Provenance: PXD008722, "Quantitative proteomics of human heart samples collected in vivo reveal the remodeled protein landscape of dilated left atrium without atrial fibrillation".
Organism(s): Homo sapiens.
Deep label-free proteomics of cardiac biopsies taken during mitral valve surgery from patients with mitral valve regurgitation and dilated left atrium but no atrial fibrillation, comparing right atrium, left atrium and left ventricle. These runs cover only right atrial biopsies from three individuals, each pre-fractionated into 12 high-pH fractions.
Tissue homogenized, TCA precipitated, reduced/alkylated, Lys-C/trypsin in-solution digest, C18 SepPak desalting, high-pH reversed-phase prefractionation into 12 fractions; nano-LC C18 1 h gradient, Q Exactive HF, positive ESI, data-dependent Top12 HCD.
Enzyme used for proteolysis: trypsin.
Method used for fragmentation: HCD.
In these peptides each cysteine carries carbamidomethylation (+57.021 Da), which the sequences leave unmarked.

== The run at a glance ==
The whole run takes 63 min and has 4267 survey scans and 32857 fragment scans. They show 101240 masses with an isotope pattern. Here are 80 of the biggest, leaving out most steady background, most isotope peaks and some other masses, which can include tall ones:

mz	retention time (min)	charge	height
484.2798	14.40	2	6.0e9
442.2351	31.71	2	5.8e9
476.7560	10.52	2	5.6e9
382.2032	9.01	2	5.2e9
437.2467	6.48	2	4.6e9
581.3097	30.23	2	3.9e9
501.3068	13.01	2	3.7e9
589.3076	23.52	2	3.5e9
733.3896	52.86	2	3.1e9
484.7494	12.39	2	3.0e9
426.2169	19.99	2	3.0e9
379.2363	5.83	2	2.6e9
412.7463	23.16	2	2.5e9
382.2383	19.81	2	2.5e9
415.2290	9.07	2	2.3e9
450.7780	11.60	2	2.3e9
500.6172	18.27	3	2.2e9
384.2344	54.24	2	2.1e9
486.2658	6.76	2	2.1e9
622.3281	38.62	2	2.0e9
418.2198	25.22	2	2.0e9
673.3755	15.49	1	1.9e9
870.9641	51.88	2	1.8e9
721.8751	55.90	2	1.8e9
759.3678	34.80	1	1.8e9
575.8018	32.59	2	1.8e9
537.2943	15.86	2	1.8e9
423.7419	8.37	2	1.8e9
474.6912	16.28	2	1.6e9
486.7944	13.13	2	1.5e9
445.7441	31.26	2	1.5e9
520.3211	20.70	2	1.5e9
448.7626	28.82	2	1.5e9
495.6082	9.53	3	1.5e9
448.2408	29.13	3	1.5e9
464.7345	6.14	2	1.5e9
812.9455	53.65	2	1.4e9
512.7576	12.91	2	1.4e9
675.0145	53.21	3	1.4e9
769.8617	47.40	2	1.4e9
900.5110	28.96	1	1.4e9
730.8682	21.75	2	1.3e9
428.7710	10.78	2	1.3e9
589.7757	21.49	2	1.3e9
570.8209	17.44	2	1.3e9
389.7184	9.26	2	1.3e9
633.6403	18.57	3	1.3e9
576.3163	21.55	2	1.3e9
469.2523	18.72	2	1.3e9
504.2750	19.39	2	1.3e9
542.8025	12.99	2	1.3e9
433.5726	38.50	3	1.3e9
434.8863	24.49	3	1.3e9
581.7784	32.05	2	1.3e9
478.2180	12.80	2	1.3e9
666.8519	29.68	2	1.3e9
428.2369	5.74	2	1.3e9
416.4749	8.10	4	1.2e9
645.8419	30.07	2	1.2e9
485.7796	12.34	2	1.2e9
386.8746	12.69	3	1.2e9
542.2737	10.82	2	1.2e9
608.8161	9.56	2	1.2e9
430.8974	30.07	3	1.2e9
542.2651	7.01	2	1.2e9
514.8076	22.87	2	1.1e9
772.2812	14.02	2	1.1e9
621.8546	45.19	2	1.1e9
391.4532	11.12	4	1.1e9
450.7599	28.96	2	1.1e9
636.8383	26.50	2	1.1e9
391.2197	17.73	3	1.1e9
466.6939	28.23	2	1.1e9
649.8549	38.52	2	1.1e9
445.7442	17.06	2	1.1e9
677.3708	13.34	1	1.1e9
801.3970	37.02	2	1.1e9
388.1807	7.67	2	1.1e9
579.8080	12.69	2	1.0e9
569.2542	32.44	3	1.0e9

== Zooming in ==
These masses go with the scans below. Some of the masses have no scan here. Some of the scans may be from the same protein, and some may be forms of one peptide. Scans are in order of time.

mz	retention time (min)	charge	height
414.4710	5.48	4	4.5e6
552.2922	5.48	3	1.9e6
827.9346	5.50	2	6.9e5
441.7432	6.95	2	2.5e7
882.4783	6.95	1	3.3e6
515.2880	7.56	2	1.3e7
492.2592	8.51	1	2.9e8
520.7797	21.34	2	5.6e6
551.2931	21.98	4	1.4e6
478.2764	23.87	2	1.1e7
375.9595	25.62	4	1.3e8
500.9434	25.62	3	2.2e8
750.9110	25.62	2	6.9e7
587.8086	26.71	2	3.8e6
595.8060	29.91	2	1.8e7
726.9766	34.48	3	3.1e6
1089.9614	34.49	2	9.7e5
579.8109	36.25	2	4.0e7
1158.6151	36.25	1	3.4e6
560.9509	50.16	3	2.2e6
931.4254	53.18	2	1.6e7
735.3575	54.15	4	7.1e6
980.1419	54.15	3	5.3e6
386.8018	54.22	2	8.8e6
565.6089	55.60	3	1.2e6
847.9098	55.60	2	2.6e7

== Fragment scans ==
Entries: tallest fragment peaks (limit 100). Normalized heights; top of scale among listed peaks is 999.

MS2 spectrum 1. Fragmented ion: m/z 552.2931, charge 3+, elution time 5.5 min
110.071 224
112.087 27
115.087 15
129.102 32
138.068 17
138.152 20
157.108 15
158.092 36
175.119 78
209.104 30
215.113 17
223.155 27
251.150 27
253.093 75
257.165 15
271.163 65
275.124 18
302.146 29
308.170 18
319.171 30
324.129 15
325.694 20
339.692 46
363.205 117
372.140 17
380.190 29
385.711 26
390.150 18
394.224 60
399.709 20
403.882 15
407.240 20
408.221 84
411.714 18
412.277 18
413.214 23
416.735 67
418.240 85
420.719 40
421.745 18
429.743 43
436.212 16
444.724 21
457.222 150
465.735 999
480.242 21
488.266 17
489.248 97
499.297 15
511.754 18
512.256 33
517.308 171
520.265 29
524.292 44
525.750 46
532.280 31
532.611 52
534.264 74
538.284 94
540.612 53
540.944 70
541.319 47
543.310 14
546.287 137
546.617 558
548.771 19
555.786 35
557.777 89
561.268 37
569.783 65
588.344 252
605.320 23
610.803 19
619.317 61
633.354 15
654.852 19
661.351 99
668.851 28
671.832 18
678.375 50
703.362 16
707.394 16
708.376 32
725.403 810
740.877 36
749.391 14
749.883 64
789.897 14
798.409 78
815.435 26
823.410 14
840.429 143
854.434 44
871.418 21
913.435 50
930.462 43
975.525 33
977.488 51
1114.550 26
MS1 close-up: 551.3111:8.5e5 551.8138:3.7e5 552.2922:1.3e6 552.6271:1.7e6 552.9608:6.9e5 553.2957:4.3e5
Best candidate: RRVEHHDHAVVSGR (confidence 99%)
Protein: Apoptosis-inducing factor 1, mitochondrial (AIFM1, O95831)
Peak assignments: 465.74 = b7^2+, 725.40 = y7, 546.62 = precursor-NH3^3+, 588.34 = y6, 110.07 = immonium H, 517.31 = y5, 457.22 = b7-NH3^2+, 840.43 = y8, 546.29 = precursor-H2O^3+, 363.21 = y7^2+, 661.35 = b5-NH3, 489.25 = y9^2+, 557.78 = y10^2+, 418.24 = y4, 408.22 = b6^2+, 798.41 = b6-NH3, 175.12 = y1, 253.09 = internal-HD, 534.26 = b8^2+, 271.16 = b4^2+, 569.78 = b9^2+, 749.88 = y13^2+, 619.32 = b10^2+, 977.49 = y9, 678.38 = b5, 913.44 = b7-NH3, 541.32 = b4, 339.69 = b5^2+, 525.75 = b8-NH3^2+, 524.29 = b4-NH3, 930.46 = b7, 420.72 = y8^2+, 561.27 = b9-NH3^2+, 158.09 = y1-NH3, 740.88 = b13^2+, 708.38 = y7-NH3, 209.10 = internal-HA, 319.17 = y3, 302.15 = y3-NH3, 668.85 = b11^2+, 112.09 = immonium R-NH3, 1114.55 = y10, 815.44 = b6, 480.24 = y9-H2O^2+, 399.71 = b6-NH3^2+, 407.24 = internal-HAVV, 548.77 = y10-H2O^2+, 610.80 = b10-NH3^2+, 412.28 = b3, 390.15 = internal-HHD, 671.83 = y12^2+, 308.17 = internal-HAV, 411.71 = y8-H2O^2+, 275.12 = internal-HH, 215.11 = y2-NH3, 703.36 = b12-H2O^2+, 707.39 = y7-H2O, 324.13 = internal-DHA, 157.11 = b2^2+, 499.30 = y5-H2O, 823.41 = y8-NH3

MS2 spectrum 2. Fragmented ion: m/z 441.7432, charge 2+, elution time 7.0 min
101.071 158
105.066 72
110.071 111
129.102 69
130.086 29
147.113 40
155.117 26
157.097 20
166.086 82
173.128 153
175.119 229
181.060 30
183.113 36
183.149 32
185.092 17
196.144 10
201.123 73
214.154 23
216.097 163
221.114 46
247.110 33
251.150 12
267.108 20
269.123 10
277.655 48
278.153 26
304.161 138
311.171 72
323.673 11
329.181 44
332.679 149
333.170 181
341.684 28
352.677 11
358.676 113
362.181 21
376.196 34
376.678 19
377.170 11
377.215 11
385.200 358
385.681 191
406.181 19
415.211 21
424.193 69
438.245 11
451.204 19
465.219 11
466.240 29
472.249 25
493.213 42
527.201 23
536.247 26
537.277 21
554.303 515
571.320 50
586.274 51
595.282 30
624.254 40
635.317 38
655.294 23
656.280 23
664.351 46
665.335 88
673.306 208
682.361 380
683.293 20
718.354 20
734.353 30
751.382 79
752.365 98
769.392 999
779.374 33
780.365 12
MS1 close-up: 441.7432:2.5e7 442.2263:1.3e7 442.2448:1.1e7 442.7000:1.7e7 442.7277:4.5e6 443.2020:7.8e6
Best candidate: ISQIHER (confidence 90%)
Protein: Phosphoglucomutase-like protein 5 (PGM5, Q15124)
Peak assignments: 769.39 = y6, 554.30 = y4, 682.36 = y5, 385.20 = y6^2+, 175.12 = y1, 333.17 = y5-NH3^2+, 216.10 = internal-SQ, 101.07 = immonium Q, 173.13 = a2, 332.68 = y5-H2O^2+, 304.16 = y2, 110.07 = immonium H, 752.37 = y6-NH3, 665.34 = y5-NH3, 751.38 = y6-H2O, 201.12 = b2, 311.17 = b3-H2O, 424.19 = y3-NH3, 277.66 = y4^2+, 664.35 = y5-H2O, 329.18 = b3, 183.11 = b2-H2O, 376.20 = y6-H2O^2+, 466.24 = internal-SQIH, 341.68 = y5^2+, 537.28 = y4-NH3, 267.11 = internal-HE, 251.15 = internal-IH

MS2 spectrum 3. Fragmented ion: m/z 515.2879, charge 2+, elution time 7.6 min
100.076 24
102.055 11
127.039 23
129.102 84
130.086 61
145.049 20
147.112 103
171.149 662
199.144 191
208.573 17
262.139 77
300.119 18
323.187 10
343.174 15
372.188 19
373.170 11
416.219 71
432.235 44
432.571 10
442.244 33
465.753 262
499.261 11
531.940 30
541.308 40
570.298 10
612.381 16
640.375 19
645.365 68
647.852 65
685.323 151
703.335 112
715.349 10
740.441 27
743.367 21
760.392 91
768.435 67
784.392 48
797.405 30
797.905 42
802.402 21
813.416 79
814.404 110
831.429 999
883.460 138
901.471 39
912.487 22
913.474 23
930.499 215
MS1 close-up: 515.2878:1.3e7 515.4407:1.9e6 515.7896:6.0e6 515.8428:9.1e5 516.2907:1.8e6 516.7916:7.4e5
Best candidate: VVADRVQDK (confidence 99%)
Protein: Threonine synthase-like 1 (THNSL1, Q8IYQ7)
Peak assignments: 831.43 = y7, 171.15 = a2, 465.75 = y8^2+, 930.50 = y8, 199.14 = b2, 883.46 = b8, 814.40 = y7-NH3, 147.11 = y1, 760.39 = y6, 129.10 = y1-H2O, 813.42 = y7-H2O, 262.14 = y2, 416.22 = y7^2+, 645.37 = y5, 768.44 = b7, 130.09 = y1-NH3, 541.31 = b5, 740.44 = a7, 913.47 = y8-NH3, 912.49 = y8-H2O, 743.37 = y6-NH3, 640.38 = b6, 372.19 = y3-H2O, 612.38 = a6, 343.17 = internal-ADR, 373.17 = y3-NH3, 499.26 = internal-DRVQ, 323.19 = y5^2+

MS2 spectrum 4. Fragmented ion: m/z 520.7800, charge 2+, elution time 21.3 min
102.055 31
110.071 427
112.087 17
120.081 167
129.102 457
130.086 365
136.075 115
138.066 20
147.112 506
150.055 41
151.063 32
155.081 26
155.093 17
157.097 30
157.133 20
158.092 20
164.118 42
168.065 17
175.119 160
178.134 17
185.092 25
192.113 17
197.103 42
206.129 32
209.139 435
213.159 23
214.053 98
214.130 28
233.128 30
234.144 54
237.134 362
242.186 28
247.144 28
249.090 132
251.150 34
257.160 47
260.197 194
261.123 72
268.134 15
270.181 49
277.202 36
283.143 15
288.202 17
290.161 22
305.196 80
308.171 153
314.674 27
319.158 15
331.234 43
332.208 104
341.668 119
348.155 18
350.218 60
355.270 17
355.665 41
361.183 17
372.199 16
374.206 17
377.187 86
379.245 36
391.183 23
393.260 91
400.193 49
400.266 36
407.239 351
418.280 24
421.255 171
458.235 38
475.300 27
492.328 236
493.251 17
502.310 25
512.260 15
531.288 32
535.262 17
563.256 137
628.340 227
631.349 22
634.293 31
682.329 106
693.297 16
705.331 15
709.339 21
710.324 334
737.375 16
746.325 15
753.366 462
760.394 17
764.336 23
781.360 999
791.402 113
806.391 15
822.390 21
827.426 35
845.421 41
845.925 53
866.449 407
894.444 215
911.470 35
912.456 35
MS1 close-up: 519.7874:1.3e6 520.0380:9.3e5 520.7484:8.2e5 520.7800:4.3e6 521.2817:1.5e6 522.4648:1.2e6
Best candidate: GRGEYFAIK (confidence 99%)
Protein: Protein kinase C delta type (PRKCD, Q05655)
Peak assignments: 781.36 = b7, 147.11 = y1, 753.37 = a7, 129.10 = y1-H2O, 866.45 = a8, 130.09 = y1-NH3, 710.32 = b6, 894.44 = b8, 260.20 = y2, 120.08 = immonium F, 563.26 = b5, 136.08 = immonium Y, 682.33 = a6, 400.19 = b4, 331.23 = y3, 197.10 = b2-NH3, 355.67 = b6^2+, 827.43 = y7, 102.06 = immonium E, 214.13 = b2, 242.19 = y2-H2O, 764.34 = b7-NH3, 391.18 = b7^2+, 535.26 = a5, 112.09 = immonium R-NH3, 693.30 = b6-NH3, 372.20 = a4, 512.26 = precursor-NH3^2+

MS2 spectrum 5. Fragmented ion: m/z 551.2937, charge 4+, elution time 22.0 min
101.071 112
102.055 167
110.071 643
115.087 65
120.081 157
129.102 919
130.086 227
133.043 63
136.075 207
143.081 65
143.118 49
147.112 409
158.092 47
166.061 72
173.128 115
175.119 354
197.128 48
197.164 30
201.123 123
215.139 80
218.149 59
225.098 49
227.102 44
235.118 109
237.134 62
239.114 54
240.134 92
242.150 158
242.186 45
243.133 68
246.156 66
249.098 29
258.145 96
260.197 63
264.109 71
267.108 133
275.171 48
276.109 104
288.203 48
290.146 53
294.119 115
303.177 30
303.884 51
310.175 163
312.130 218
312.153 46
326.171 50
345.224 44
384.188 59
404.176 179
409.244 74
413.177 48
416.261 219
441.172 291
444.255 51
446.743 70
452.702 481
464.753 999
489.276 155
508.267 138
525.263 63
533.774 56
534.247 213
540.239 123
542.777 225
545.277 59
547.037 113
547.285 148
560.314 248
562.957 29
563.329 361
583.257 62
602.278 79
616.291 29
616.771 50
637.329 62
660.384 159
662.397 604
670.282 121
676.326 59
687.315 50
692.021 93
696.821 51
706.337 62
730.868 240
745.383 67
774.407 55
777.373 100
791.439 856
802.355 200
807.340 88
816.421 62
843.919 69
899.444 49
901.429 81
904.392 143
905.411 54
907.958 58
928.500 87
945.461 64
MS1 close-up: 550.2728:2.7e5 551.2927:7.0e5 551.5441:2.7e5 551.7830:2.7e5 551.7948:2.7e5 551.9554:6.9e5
Best candidate: KLEEHLEKLHEANNELQK (confidence 90%)
Protein: Protein Hook homolog 3 (HOOK3, Q86VS8)
Peak assignments: 129.10 = y1-H2O, 110.07 = immonium H, 147.11 = y1, 130.09 = y1-NH3, 102.06 = immonium E, 547.29 = precursor-NH3^4+ isotope, 547.04 = precursor-NH3^4+, 101.07 = immonium Q, 258.15 = y2-NH3, 692.02 = y17^3+, 745.38 = y6, 945.46 = y8, 637.33 = b5, 816.42 = y7, 907.96 = b15^2+, 774.41 = y13-H2O^2+, 899.44 = b15-NH3^2+, 275.17 = y2, 242.19 = b2

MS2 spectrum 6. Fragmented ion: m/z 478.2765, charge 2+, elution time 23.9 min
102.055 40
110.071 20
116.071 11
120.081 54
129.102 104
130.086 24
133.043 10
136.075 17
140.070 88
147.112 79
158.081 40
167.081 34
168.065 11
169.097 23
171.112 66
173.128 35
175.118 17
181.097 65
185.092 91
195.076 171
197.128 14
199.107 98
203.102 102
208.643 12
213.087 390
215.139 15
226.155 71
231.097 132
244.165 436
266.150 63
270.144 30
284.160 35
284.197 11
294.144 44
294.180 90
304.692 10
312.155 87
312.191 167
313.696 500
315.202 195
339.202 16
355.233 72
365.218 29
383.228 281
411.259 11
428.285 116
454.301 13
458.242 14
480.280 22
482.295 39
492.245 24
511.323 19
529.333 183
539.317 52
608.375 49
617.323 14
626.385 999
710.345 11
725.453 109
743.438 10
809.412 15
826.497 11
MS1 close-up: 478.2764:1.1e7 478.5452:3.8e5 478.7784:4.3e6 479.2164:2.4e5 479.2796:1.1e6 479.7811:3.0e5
Best candidate: ETVPTLAPK (confidence 99%)
Protein: PEST proteolytic signal-containing nuclear protein (PCNP, Q8WW12)
Peak assignments: 626.39 = y6, 313.70 = y6^2+, 244.17 = y2, 213.09 = b2-H2O, 383.23 = internal-PTLA, 315.20 = y3, 529.33 = y5, 312.19 = internal-PTL, 231.10 = b2, 428.29 = y4, 725.45 = y7, 129.10 = y1-H2O, 203.10 = a2, 199.11 = internal-PT, 294.18 = internal-PTL-H2O, 312.16 = b3-H2O, 147.11 = y1, 226.16 = y2-H2O, 171.11 = internal-PT-CO, 181.10 = internal-PT-H2O, 608.38 = y6-H2O, 102.06 = a1, 130.09 = y1-NH3, 169.10 = internal-AP, 480.28 = internal-PTLAP, 511.32 = y5-H2O, 215.14 = internal-TL, 197.13 = internal-VP, 826.50 = y8, 411.26 = y4-NH3, 304.69 = y6-H2O^2+

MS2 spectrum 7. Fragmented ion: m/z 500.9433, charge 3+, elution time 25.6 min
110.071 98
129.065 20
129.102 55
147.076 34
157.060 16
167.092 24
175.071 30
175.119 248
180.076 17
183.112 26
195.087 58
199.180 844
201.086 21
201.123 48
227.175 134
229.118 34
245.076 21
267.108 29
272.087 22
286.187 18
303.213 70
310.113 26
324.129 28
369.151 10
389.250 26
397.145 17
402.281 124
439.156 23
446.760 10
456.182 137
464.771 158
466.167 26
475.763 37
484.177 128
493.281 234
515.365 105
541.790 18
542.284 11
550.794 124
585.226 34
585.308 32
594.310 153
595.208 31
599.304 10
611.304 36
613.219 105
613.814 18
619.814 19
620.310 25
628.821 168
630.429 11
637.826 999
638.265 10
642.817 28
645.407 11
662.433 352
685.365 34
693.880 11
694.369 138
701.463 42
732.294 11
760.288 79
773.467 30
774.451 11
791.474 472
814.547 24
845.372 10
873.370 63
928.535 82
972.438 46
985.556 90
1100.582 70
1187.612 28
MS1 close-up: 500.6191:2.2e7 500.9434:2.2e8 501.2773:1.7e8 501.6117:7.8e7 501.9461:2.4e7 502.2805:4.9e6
Best candidate: LISSDGHEFIVKR (confidence 99%)
Protein: Elongin-C (ELOC, Q15369)
Peak assignments: 637.83 = y11^2+, 199.18 = a2, 791.47 = y6, 662.43 = y5, 175.12 = y1, 493.28 = y8^2+, 628.82 = y11-H2O^2+, 464.77 = y7^2+, 594.31 = y10^2+, 694.37 = y12^2+, 227.18 = b2, 550.79 = y9^2+, 402.28 = y3, 515.37 = y4, 110.07 = immonium H, 985.56 = y8, 928.54 = y7, 303.21 = y2, 1100.58 = y9, 195.09 = internal-GH, 201.12 = internal-IS, 685.37 = y12-H2O^2+, 147.08 = internal-SS-CO, 585.31 = y10-H2O^2+, 175.07 = internal-SS, 773.47 = y6-H2O, 267.11 = internal-HE, 324.13 = internal-GHE, 1187.61 = y10, 310.11 = internal-DGH, 183.11 = internal-IS-H2O, 167.09 = internal-GH-CO, 439.16 = internal-DGHE, 286.19 = y2-NH3, 541.79 = y9-H2O^2+, 397.15 = internal-SDGH, 157.06 = internal-SS-H2O, 542.28 = y9-NH3^2+, 645.41 = y5-NH3, 774.45 = y6-NH3
Looks chimeric with: LDEAEQLALKGGKK, 3+, precursor 500.62. Ions: 229.12 = b2, 389.25 = y4, 630.43 = y6, 701.46 = y7, 814.55 = y8

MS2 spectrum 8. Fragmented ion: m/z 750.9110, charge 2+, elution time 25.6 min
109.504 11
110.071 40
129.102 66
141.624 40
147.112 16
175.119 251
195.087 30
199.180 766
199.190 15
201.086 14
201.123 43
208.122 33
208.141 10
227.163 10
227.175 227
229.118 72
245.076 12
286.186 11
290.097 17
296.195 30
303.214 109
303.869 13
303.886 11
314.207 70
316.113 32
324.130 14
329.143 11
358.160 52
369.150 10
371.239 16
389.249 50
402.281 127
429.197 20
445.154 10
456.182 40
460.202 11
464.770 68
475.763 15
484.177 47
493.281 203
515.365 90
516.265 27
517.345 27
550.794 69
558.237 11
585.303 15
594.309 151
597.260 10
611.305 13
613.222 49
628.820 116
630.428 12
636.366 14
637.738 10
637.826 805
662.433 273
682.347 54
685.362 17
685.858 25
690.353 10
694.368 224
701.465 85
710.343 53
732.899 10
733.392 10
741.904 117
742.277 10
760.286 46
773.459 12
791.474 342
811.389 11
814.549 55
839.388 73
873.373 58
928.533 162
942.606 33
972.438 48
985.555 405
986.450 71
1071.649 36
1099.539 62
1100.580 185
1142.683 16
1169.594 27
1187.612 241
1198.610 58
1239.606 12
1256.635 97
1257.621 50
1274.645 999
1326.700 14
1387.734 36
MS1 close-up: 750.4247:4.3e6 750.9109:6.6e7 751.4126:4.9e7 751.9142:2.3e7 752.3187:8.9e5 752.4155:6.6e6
Same neutral mass as scan 7, at another charge and at about the same time. Shared peaks include that scan's y8, y8^2+, y9, y9^2+, y10, y10^2+, y11^2+ and y12^2+.
Best candidate: LISSDGHEFIVKR (confidence 99%)
Protein: Elongin-C (ELOC, Q15369)
Peak assignments: 1274.65 = y11, 637.83 = y11^2+, 199.18 = a2, 985.56 = y8, 791.47 = y6, 662.43 = y5, 175.12 = y1, 1187.61 = y10, 227.18 = b2, 694.37 = y12^2+, 493.28 = y8^2+, 1100.58 = y9, 928.53 = y7, 594.31 = y10^2+, 402.28 = y3, 741.90 = precursor-H2O^2+, 628.82 = y11-H2O^2+, 303.21 = y2, 1256.64 = y11-H2O, 515.37 = y4, 839.39 = b8, 986.45 = b9, 314.21 = b3, 550.79 = y9^2+, 464.77 = y7^2+, 1099.54 = b10, 1198.61 = b11, 682.35 = a7, 710.34 = b7, 1257.62 = y11-NH3, 201.12 = internal-IS, 110.07 = immonium H, 1387.73 = y12, 195.09 = internal-GH, 296.20 = b3-H2O, 1169.59 = y10-H2O, 516.27 = b5, 685.86 = y12-NH3^2+, 685.36 = y12-H2O^2+, 290.10 = internal-SSD, 585.30 = y10-H2O^2+, 1326.70 = b12, 324.13 = internal-GHE, 773.46 = y6-H2O, 811.39 = a8, 286.19 = y2-NH3
Looks chimeric with: LDEAEQLALKGGKK, 2+, precursor 750.42. Ions: 147.11 = y1, 229.12 = b2, 358.16 = b3, 389.25 = y4, 429.20 = b4, 517.35 = y5, 558.24 = b5, 630.43 = y6, 701.47 = y7, 814.55 = y8, 942.61 = y9, 1071.65 = y10, 1142.68 = y11

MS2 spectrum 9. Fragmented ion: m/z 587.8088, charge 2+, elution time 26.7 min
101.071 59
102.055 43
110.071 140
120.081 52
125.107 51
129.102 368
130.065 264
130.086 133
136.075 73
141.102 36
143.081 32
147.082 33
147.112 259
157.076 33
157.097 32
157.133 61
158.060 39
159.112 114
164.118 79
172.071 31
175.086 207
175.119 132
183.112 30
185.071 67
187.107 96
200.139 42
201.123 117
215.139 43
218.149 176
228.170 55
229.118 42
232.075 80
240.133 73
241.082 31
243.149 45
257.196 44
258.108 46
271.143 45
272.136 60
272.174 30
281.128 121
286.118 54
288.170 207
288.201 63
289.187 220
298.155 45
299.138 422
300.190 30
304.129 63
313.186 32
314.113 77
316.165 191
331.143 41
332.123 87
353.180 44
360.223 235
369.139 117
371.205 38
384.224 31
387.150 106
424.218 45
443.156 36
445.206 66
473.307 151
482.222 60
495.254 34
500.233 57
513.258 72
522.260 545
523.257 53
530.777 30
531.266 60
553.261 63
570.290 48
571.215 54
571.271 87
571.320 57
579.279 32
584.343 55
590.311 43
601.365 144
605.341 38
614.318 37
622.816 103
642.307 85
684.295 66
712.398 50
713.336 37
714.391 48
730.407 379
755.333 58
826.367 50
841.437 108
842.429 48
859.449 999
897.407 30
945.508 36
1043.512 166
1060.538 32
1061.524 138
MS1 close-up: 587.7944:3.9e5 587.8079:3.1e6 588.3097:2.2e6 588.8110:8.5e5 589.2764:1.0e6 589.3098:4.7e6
Best candidate: LW(ox)EEQLAAAK (confidence 90%)
Protein: Glucosidase 2 subunit beta (PRKCSH, P14314)
Peak assignments: 859.45 = y8, 522.26 = y9-H2O^2+, 730.41 = y7, 129.10 = y1-H2O, 147.11 = y1, 360.22 = y4, 289.19 = y3, 288.17 = a2, 316.17 = b2, 218.15 = y2, 1043.51 = y9-H2O, 473.31 = y5, 601.37 = y6, 1061.52 = y9, 130.09 = y1-NH3, 369.14 = internal-EEQ-H2O, 201.12 = y2-NH3, 841.44 = y8-H2O, 387.15 = internal-EEQ, 332.12 = internal-W(ox)E, 314.11 = internal-W(ox)E-H2O, 684.30 = b5-H2O, 445.21 = b3, 304.13 = internal-W(ox)E-CO, 531.27 = y9^2+, 101.07 = immonium Q, 500.23 = internal-EEQL, 584.34 = y6-NH3, 712.40 = y7-H2O, 842.43 = y8-NH3, 258.11 = internal-EQ, 298.16 = b2-H2O, 102.06 = immonium E, 200.14 = y2-H2O, 313.19 = internal-QLA, 143.08 = internal-AA, 384.22 = internal-QLAA

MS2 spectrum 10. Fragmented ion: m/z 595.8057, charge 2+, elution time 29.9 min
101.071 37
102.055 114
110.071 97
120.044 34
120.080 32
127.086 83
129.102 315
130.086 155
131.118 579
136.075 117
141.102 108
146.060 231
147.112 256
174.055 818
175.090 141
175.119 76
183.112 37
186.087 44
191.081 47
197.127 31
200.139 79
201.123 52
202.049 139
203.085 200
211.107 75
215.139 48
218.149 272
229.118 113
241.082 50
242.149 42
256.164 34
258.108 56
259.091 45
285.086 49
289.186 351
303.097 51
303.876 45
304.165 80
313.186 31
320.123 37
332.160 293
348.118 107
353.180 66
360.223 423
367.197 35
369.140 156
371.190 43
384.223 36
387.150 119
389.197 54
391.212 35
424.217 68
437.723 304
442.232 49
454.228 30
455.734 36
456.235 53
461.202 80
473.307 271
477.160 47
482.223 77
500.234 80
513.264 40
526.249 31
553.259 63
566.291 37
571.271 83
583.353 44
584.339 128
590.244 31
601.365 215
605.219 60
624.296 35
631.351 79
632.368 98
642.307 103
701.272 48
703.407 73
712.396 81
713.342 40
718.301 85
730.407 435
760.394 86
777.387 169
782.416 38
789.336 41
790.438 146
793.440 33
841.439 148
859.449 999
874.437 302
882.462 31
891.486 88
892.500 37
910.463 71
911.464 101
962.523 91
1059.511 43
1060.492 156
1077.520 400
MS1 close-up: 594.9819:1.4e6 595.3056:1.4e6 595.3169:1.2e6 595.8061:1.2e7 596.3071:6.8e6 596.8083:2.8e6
Against scan 9, the neutral mass is about 15.99 Da heavier. Recurring here: that scan's y1, y2, y3, y4, y5, y6, y7 and y8. Moved by the same mass: that scan's b2 to 332.16, b3 to 461.20, y9 to 1077.52.
Best candidate: LW(diox)EEQLAAAK (confidence 90%)
Protein: Glucosidase 2 subunit beta (PRKCSH, P14314)
Peak assignments: 859.45 = y8, 730.41 = y7, 360.22 = y4, 1077.52 = y9, 289.19 = y3, 129.10 = y1-H2O, 332.16 = b2, 218.15 = y2, 473.31 = y5, 147.11 = y1, 601.37 = y6, 369.14 = internal-EEQ-H2O, 1060.49 = y9-NH3, 130.09 = y1-NH3, 841.44 = y8-H2O, 584.34 = y6-NH3, 387.15 = internal-EEQ, 102.06 = immonium E, 348.12 = internal-W(diox)E, 718.30 = b5, 712.40 = y7-H2O, 461.20 = b3, 500.23 = internal-EEQL, 304.17 = a2, 200.14 = y2-H2O, 353.18 = internal-EQL-H2O, 605.22 = internal-W(diox)EEQ, 258.11 = internal-EQ, 201.12 = y2-NH3, 241.08 = internal-EE-H2O, 442.23 = internal-EQLA, 701.27 = b5-NH3, 477.16 = internal-W(diox)EE, 259.09 = internal-EE, 1059.51 = y9-H2O, 371.19 = internal-EQL, 242.15 = internal-QL, 101.07 = immonium Q, 320.12 = internal-W(diox)E-CO, 384.22 = internal-QLAA, 256.16 = internal-LAA, 590.24 = b4, 313.19 = internal-QLA

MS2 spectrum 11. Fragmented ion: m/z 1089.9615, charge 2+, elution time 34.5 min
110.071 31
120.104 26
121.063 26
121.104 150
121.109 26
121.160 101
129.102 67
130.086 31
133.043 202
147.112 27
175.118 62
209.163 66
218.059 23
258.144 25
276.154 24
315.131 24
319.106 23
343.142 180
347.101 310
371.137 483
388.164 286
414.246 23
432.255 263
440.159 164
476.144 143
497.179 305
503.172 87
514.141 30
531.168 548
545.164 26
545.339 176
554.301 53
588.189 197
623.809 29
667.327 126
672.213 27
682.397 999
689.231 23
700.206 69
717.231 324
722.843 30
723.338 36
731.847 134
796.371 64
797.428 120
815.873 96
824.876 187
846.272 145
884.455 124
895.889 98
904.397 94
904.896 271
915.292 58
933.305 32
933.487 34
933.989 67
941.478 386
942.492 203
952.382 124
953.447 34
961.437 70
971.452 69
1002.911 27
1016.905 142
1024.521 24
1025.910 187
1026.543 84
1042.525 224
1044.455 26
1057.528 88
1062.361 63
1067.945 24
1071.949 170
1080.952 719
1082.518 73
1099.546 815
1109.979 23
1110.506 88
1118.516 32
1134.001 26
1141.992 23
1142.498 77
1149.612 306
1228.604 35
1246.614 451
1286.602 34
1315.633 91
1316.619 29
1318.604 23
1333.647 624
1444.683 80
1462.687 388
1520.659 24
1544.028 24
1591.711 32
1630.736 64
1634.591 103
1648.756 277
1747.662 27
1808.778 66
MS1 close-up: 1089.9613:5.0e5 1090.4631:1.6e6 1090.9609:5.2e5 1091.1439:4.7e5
Best candidate: CN(-nh3)LCGEESFGTGSDHLREK (confidence 90%)
Protein: Phosphoglucomutase-like protein 5 (PGM5, Q15124)
Peak assignments: 682.40 = y5, 1099.55 = y10, 1080.95 = precursor-H2O^2+, 1333.65 = y12, 531.17 = b4, 371.14 = b3, 1246.61 = y11, 1462.69 = y13, 941.48 = y8, 717.23 = b6, 347.10 = internal-CGE, 1648.76 = y15, 904.90 = y16^2+, 432.26 = y3, 1042.53 = y9, 133.04 = a1, 588.19 = b5, 824.88 = y15^2+, 343.14 = a3, 545.34 = y4, 846.27 = b7, 476.14 = internal-CGEE, 1016.91 = b18^2+, 731.85 = y13^2+, 667.33 = y12^2+, 884.46 = y7, 952.38 = b17^2+, 797.43 = y6, 1634.59 = b15, 895.89 = y16-H2O^2+, 815.87 = y15-H2O^2+, 1315.63 = y12-H2O, 503.17 = a4, 1444.68 = y13-H2O, 1082.52 = y10-NH3, 961.44 = y17^2+, 700.21 = b6-NH3, 129.10 = y1-H2O, 1808.78 = y16, 796.37 = y14^2+, 1630.74 = y15-H2O, 1062.36 = b9-H2O, 915.29 = b8-H2O, 723.34 = y13-NH3^2+, 1228.60 = y11-H2O, 933.31 = b8, 110.07 = immonium H, 130.09 = y1-NH3, 514.14 = b4-NH3, 722.84 = y13-H2O^2+, 1316.62 = y12-NH3, 623.81 = y11^2+, 147.11 = y1, 1747.66 = b16, 258.14 = y2-H2O, 1024.52 = y9-H2O, 276.15 = y2, 218.06 = internal-CG, 414.25 = y3-H2O, 689.23 = a6

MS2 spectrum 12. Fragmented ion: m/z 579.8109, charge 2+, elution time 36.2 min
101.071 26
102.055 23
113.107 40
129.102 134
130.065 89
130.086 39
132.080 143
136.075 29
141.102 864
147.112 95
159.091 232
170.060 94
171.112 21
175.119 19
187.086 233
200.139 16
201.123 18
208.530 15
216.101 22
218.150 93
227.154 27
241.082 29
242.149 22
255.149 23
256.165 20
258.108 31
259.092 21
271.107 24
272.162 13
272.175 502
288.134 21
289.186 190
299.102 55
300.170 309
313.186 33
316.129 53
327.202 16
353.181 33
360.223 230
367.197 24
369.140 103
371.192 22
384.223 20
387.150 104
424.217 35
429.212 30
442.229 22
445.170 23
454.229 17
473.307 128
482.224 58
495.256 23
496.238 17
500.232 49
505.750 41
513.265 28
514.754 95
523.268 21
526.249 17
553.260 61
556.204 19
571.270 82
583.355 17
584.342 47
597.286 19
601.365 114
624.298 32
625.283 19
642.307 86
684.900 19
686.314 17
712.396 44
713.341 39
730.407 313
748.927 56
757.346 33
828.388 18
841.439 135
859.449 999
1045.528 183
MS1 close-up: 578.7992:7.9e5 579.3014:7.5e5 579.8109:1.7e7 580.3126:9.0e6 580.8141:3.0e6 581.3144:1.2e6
Compared with scan 9, this peptide measures about 16.00 Da lighter. Shared peaks include scan 9's y1, y2, y3, y4, y5, y6, y7 and y8. Shifted by that mass, divided by the ion's charge: scan 9's b2 to 300.17, b3 to 429.21, y9 to 1045.53, y9^2+ to 523.27.
Best candidate: LWEEQLAAAK (confidence 99%)
Protein: Glucosidase 2 subunit beta (PRKCSH, P14314)
Peak assignments: 859.45 = y8, 272.18 = a2, 730.41 = y7, 300.17 = b2, 159.09 = immonium W, 360.22 = y4, 289.19 = y3, 1045.53 = y9, 841.44 = y8-H2O, 129.10 = y1-H2O, 473.31 = y5, 601.37 = y6, 387.15 = internal-EEQ, 369.14 = internal-EEQ-H2O, 514.75 = y9-NH3^2+, 147.11 = y1, 218.15 = y2, 316.13 = internal-WE, 500.23 = internal-EEQL, 584.34 = y6-NH3, 712.40 = y7-H2O, 130.09 = y1-NH3, 313.19 = internal-QLA, 353.18 = internal-EQL-H2O, 258.11 = internal-EQ, 429.21 = b3, 241.08 = internal-EE-H2O, 101.07 = immonium Q, 445.17 = internal-WEE, 102.06 = immonium E, 242.15 = internal-QL, 442.23 = internal-EQLA, 371.19 = internal-EQL, 288.13 = internal-WE-CO, 259.09 = internal-EE, 523.27 = y9^2+, 384.22 = internal-QLAA, 256.17 = internal-LAA, 201.12 = y2-NH3, 686.31 = b5, 200.14 = y2-H2O, 327.20 = internal-LAAA, 272.16 = y3-NH3

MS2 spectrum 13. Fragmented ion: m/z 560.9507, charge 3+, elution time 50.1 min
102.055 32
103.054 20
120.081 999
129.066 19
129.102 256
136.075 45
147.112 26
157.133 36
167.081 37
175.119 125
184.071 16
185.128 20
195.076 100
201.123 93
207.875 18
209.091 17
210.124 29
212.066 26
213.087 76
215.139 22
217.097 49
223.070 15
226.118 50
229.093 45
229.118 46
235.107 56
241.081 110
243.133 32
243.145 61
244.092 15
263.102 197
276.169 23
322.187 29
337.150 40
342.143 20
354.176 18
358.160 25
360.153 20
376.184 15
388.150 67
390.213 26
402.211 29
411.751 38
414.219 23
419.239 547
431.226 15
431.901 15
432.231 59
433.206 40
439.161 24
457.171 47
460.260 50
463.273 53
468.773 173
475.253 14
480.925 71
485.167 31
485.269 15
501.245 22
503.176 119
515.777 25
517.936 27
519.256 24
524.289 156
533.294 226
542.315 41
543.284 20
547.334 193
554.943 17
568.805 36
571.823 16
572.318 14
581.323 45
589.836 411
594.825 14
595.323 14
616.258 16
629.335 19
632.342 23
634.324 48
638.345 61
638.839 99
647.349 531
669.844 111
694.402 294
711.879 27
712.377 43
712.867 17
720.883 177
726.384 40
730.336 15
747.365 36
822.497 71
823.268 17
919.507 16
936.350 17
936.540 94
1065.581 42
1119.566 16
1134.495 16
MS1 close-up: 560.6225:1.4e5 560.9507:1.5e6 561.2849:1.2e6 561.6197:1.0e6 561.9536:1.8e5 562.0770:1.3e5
Best candidate: (pyro)-QEFDLENKFKPFR (confidence 99%)
Protein: Phosphoglucomutase-like protein 5 (PGM5, Q15124)
Peak assignments: 120.08 = immonium F, 419.24 = y3, 647.35 = y10^2+, 589.84 = y9^2+, 694.40 = y5, 533.29 = y8^2+, 263.10 = internal-FD, 547.33 = y4, 720.88 = y11^2+, 468.77 = y7^2+, 524.29 = y8-H2O^2+, 175.12 = y1, 503.18 = b4, 241.08 = b2, 638.84 = y10-NH3^2+, 936.54 = y7, 201.12 = internal-DL-CO, 213.09 = a2, 480.93 = y11^3+, 822.50 = y6, 388.15 = b3, 243.15 = internal-NK, 638.35 = y10-H2O^2+, 235.11 = internal-FD-CO, 460.26 = y7-NH3^2+, 229.12 = internal-DL, 581.32 = y9-NH3^2+, 712.38 = y11-NH3^2+, 1065.58 = y8, 411.75 = y6^2+, 102.06 = immonium E, 243.13 = internal-LE, 485.17 = b4-H2O, 322.19 = y2, 210.12 = y3^2+, 402.21 = y3-NH3, 711.88 = y11-H2O^2+, 390.21 = internal-NKF, 358.16 = internal-DLE, 519.26 = internal-ENKF, 276.17 = internal-KF, 215.14 = internal-LE-CO, 360.15 = a3, 554.94 = precursor-H2O^3+, 616.26 = b5, 919.51 = y7-NH3, 223.07 = b2-H2O, 376.18 = internal-FDL, 431.90 = y10^3+, 244.09 = internal-EN, 485.27 = internal-LENK

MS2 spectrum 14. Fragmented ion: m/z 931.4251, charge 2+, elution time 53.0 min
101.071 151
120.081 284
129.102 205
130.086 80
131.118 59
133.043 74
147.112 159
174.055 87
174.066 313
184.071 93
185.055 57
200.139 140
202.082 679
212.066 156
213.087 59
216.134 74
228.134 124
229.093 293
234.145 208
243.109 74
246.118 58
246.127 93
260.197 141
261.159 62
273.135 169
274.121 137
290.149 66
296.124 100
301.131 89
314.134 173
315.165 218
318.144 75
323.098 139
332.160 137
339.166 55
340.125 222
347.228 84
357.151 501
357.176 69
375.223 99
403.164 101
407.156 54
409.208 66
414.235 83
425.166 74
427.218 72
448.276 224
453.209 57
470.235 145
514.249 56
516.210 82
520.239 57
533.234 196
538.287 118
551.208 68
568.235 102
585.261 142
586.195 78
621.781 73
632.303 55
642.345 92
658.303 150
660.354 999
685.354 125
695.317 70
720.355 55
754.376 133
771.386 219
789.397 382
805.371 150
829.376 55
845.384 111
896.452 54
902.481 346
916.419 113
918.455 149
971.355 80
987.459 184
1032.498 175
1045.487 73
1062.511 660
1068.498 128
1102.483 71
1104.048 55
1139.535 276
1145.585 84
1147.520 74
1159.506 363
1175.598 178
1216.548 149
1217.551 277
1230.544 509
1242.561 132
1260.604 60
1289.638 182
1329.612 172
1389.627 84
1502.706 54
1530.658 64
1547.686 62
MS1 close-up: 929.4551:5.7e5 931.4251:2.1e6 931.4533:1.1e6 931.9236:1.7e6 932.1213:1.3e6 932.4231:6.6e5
Best candidate: SNIW(diox)VAGDAACFYDIK (confidence 90%)
Protein: Apoptosis-inducing factor 1, mitochondrial (AIFM1, O95831)
Peak assignments: 202.08 = b2, 1230.54 = y11, 1159.51 = y10, 120.08 = immonium F, 315.17 = b3, 129.10 = y1-H2O, 533.23 = b4, 987.46 = y8, 1329.61 = y12, 147.11 = y1, 260.20 = y2, 685.35 = y5, 228.13 = internal-VAG, 538.29 = y4, 916.42 = y7, 845.38 = y6, 375.22 = y3, 184.07 = b2-H2O, 516.21 = b4-NH3, 130.09 = y1-NH3, 586.20 = internal-CFYD, 133.04 = immonium C(cam), 1102.48 = y9, 1530.66 = y13-NH3, 1547.69 = y13, 185.06 = b2-NH3, 632.30 = b5

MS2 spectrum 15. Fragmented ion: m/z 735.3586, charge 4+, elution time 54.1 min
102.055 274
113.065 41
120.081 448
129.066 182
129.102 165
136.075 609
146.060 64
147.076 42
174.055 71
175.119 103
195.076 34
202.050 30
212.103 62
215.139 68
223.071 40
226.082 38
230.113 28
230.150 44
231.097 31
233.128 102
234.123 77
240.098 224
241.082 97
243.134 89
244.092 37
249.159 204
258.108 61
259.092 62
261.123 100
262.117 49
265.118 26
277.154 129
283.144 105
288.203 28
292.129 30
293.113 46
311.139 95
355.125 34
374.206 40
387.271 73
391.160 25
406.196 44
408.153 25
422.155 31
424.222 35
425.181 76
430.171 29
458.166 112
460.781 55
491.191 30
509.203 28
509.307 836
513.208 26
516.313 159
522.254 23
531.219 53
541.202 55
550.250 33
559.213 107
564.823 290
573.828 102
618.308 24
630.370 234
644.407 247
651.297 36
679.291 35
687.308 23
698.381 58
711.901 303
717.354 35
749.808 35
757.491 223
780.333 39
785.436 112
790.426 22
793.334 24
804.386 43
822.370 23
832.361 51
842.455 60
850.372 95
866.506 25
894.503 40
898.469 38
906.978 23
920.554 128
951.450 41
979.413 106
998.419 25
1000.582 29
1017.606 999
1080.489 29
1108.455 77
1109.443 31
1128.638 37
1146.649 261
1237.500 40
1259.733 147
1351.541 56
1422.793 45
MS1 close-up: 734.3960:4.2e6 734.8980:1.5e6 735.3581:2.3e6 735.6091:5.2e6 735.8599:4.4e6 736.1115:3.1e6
Best candidate: EQW(diox)TKYEEENFYLEPYLKEVIR (confidence 90%)
Protein: Cytochrome b-c1 complex subunit 7 (UQCRB, P14927)
Peak assignments: 1017.61 = y8, 509.31 = y8^2+, 136.08 = immonium Y, 120.08 = immonium F, 711.90 = y11^2+, 564.82 = y9-H2O^2+, 102.06 = a1, 1146.65 = y9, 644.41 = y5, 630.37 = y10^2+, 240.10 = b2-H2O, 757.49 = y6, 249.16 = internal-YL-CO, 516.31 = y4, 1259.73 = y10, 277.15 = internal-YL, 920.55 = y7, 785.44 = y12^2+, 458.17 = b3-H2O, 559.21 = b4-H2O, 979.41 = b7-H2O, 283.14 = internal-FY-CO, 175.12 = y1, 233.13 = internal-PY-CO, 573.83 = y9^2+, 261.12 = internal-PY, 241.08 = b2-NH3, 311.14 = internal-FY, 850.37 = b6-H2O, 243.13 = internal-LE, 234.12 = internal-NF-CO, 1108.46 = b8-H2O, 425.18 = internal-NFY, 387.27 = y3, 215.14 = internal-LE-CO, 259.09 = internal-EE, 258.11 = b2, 842.46 = y13^2+, 1351.54 = b10-H2O, 460.78 = y7^2+, 262.12 = internal-NF, 293.11 = internal-YE, 1422.79 = y11, 406.20 = internal-YLE, 230.15 = internal-TK, 374.21 = internal-PYL, 1237.50 = b9-H2O, 226.08 = internal-EN-H2O, 898.47 = y14-NH3^2+, 1128.64 = y9-H2O, 244.09 = internal-EN, 749.81 = b11-H2O^2+, 424.22 = internal-FYL, 550.25 = internal-KYEE, 1109.44 = b8-NH3, 231.10 = internal-EE-CO, 422.16 = internal-YEE, 1000.58 = y8-NH3, 288.20 = y2, 230.11 = a2, 265.12 = internal-YE-CO, 391.16 = internal-ENF, 522.25 = internal-TKYE, 906.98 = y14^2+, 687.31 = b5-H2O

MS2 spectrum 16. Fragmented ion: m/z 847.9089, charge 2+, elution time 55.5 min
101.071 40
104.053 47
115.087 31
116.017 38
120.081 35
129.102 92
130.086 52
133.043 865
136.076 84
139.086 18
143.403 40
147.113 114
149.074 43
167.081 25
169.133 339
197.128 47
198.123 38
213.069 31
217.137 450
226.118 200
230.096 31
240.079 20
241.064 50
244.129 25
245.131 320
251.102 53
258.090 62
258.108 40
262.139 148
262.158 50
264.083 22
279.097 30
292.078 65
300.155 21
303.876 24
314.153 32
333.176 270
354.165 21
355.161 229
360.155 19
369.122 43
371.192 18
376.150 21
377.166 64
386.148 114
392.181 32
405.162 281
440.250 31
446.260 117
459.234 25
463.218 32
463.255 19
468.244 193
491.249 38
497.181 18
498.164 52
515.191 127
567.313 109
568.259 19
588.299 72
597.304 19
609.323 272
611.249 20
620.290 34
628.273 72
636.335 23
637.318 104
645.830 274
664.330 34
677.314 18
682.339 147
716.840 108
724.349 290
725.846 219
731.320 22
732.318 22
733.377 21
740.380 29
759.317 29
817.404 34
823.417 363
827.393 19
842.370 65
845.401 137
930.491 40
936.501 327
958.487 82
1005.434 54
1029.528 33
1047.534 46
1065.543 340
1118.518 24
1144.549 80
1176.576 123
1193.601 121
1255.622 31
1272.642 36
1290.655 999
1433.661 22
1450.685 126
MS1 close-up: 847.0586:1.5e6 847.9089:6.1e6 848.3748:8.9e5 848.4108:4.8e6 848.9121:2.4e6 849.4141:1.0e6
Best candidate: LMCPQEIVDYIADK (confidence 99%)
Protein: Acyl carrier protein, mitochondrial (NDUFAB1, O14561)
Peak assignments: 1290.66 = y11, 133.04 = immonium C(cam), 217.14 = a2, 823.42 = y7, 1065.54 = y9, 936.50 = y8, 245.13 = b2, 724.35 = y6, 405.16 = b3, 645.83 = y11^2+, 609.32 = y5, 333.18 = y3, 355.16 = internal-PQE, 725.85 = y12^2+, 226.12 = internal-PQ, 468.24 = internal-PQEI, 262.14 = y2, 682.34 = internal-PQEIVD, 515.19 = internal-CPQE, 1450.69 = y12, 1176.58 = y10-NH3, 1193.60 = y10, 446.26 = y4, 147.11 = y1, 386.15 = internal-CPQ, 567.31 = internal-PQEIV, 716.84 = y12-H2O^2+, 637.32 = y11-NH3^2+, 129.10 = y1-H2O, 136.08 = immonium Y, 588.30 = y10-H2O^2+, 292.08 = internal-MC, 377.17 = a3, 258.09 = internal-CP, 251.10 = internal-DY-CO, 130.09 = y1-NH3, 104.05 = immonium M, 1047.53 = y9-H2O, 101.07 = immonium Q, 258.11 = internal-QE, 198.12 = internal-PQ-CO, 491.25 = internal-IVDY, 1272.64 = y11-H2O, 392.18 = internal-DYI, 463.22 = internal-DYIA, 230.10 = internal-CP-CO, 279.10 = internal-DY, 759.32 = b6, 244.13 = y2-H2O, 731.32 = a6, 264.08 = internal-MC-CO, 300.16 = internal-IAD, 597.30 = y10^2+, 371.19 = internal-QEI

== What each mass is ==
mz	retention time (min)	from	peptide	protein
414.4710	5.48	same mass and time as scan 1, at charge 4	RRVEHHDHAVVSGR	AIFM1
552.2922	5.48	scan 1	RRVEHHDHAVVSGR	AIFM1
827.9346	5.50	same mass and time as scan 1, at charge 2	RRVEHHDHAVVSGR	AIFM1
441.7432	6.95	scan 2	ISQIHER	PGM5
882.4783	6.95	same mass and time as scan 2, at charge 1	ISQIHER	PGM5
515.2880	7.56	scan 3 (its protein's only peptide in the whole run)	VVADRVQDK	THNSL1 (rests on one peptide)
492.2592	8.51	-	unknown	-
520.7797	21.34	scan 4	GRGEYFAIK	PRKCD
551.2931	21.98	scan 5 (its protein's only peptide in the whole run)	KLEEHLEKLHEANNELQK	HOOK3 (rests on one peptide)
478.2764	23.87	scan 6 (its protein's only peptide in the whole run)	ETVPTLAPK	PCNP (rests on one peptide)
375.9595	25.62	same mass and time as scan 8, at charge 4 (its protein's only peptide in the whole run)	LISSDGHEFIVKR	ELOC (rests on one peptide)
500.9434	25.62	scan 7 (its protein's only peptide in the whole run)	LISSDGHEFIVKR	ELOC (rests on one peptide)
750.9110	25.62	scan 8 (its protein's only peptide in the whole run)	LISSDGHEFIVKR	ELOC (rests on one peptide)
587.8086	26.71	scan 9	LW(ox)EEQLAAAK	PRKCSH
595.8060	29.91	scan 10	LW(diox)EEQLAAAK	PRKCSH
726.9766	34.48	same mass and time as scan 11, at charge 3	CN(-nh3)LCGEESFGTGSDHLREK	PGM5
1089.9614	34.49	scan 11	CN(-nh3)LCGEESFGTGSDHLREK	PGM5
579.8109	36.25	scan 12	LWEEQLAAAK	PRKCSH
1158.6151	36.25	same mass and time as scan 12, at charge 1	LWEEQLAAAK	PRKCSH
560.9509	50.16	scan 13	(pyro)-QEFDLENKFKPFR	PGM5
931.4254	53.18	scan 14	SNIW(diox)VAGDAACFYDIK	AIFM1
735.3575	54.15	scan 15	EQW(diox)TKYEEENFYLEPYLKEVIR	UQCRB
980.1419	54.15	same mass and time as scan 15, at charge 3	EQW(diox)TKYEEENFYLEPYLKEVIR	UQCRB
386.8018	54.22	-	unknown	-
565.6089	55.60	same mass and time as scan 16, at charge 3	LMCPQEIVDYIADK	NDUFAB1
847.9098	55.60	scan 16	LMCPQEIVDYIADK	NDUFAB1

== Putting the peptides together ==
- Scans 1 and 14: 2 peptides of Apoptosis-inducing factor 1, mitochondrial (AIFM1, O95831). These scans cover residues 431-446 and 450-463 of its 613 residues.
- Scans 2, 11 and 13: 3 peptides of Phosphoglucomutase-like protein 5 (PGM5, Q15124). These scans cover residues 178-190, 376-394 and 551-557 of its 567 residues.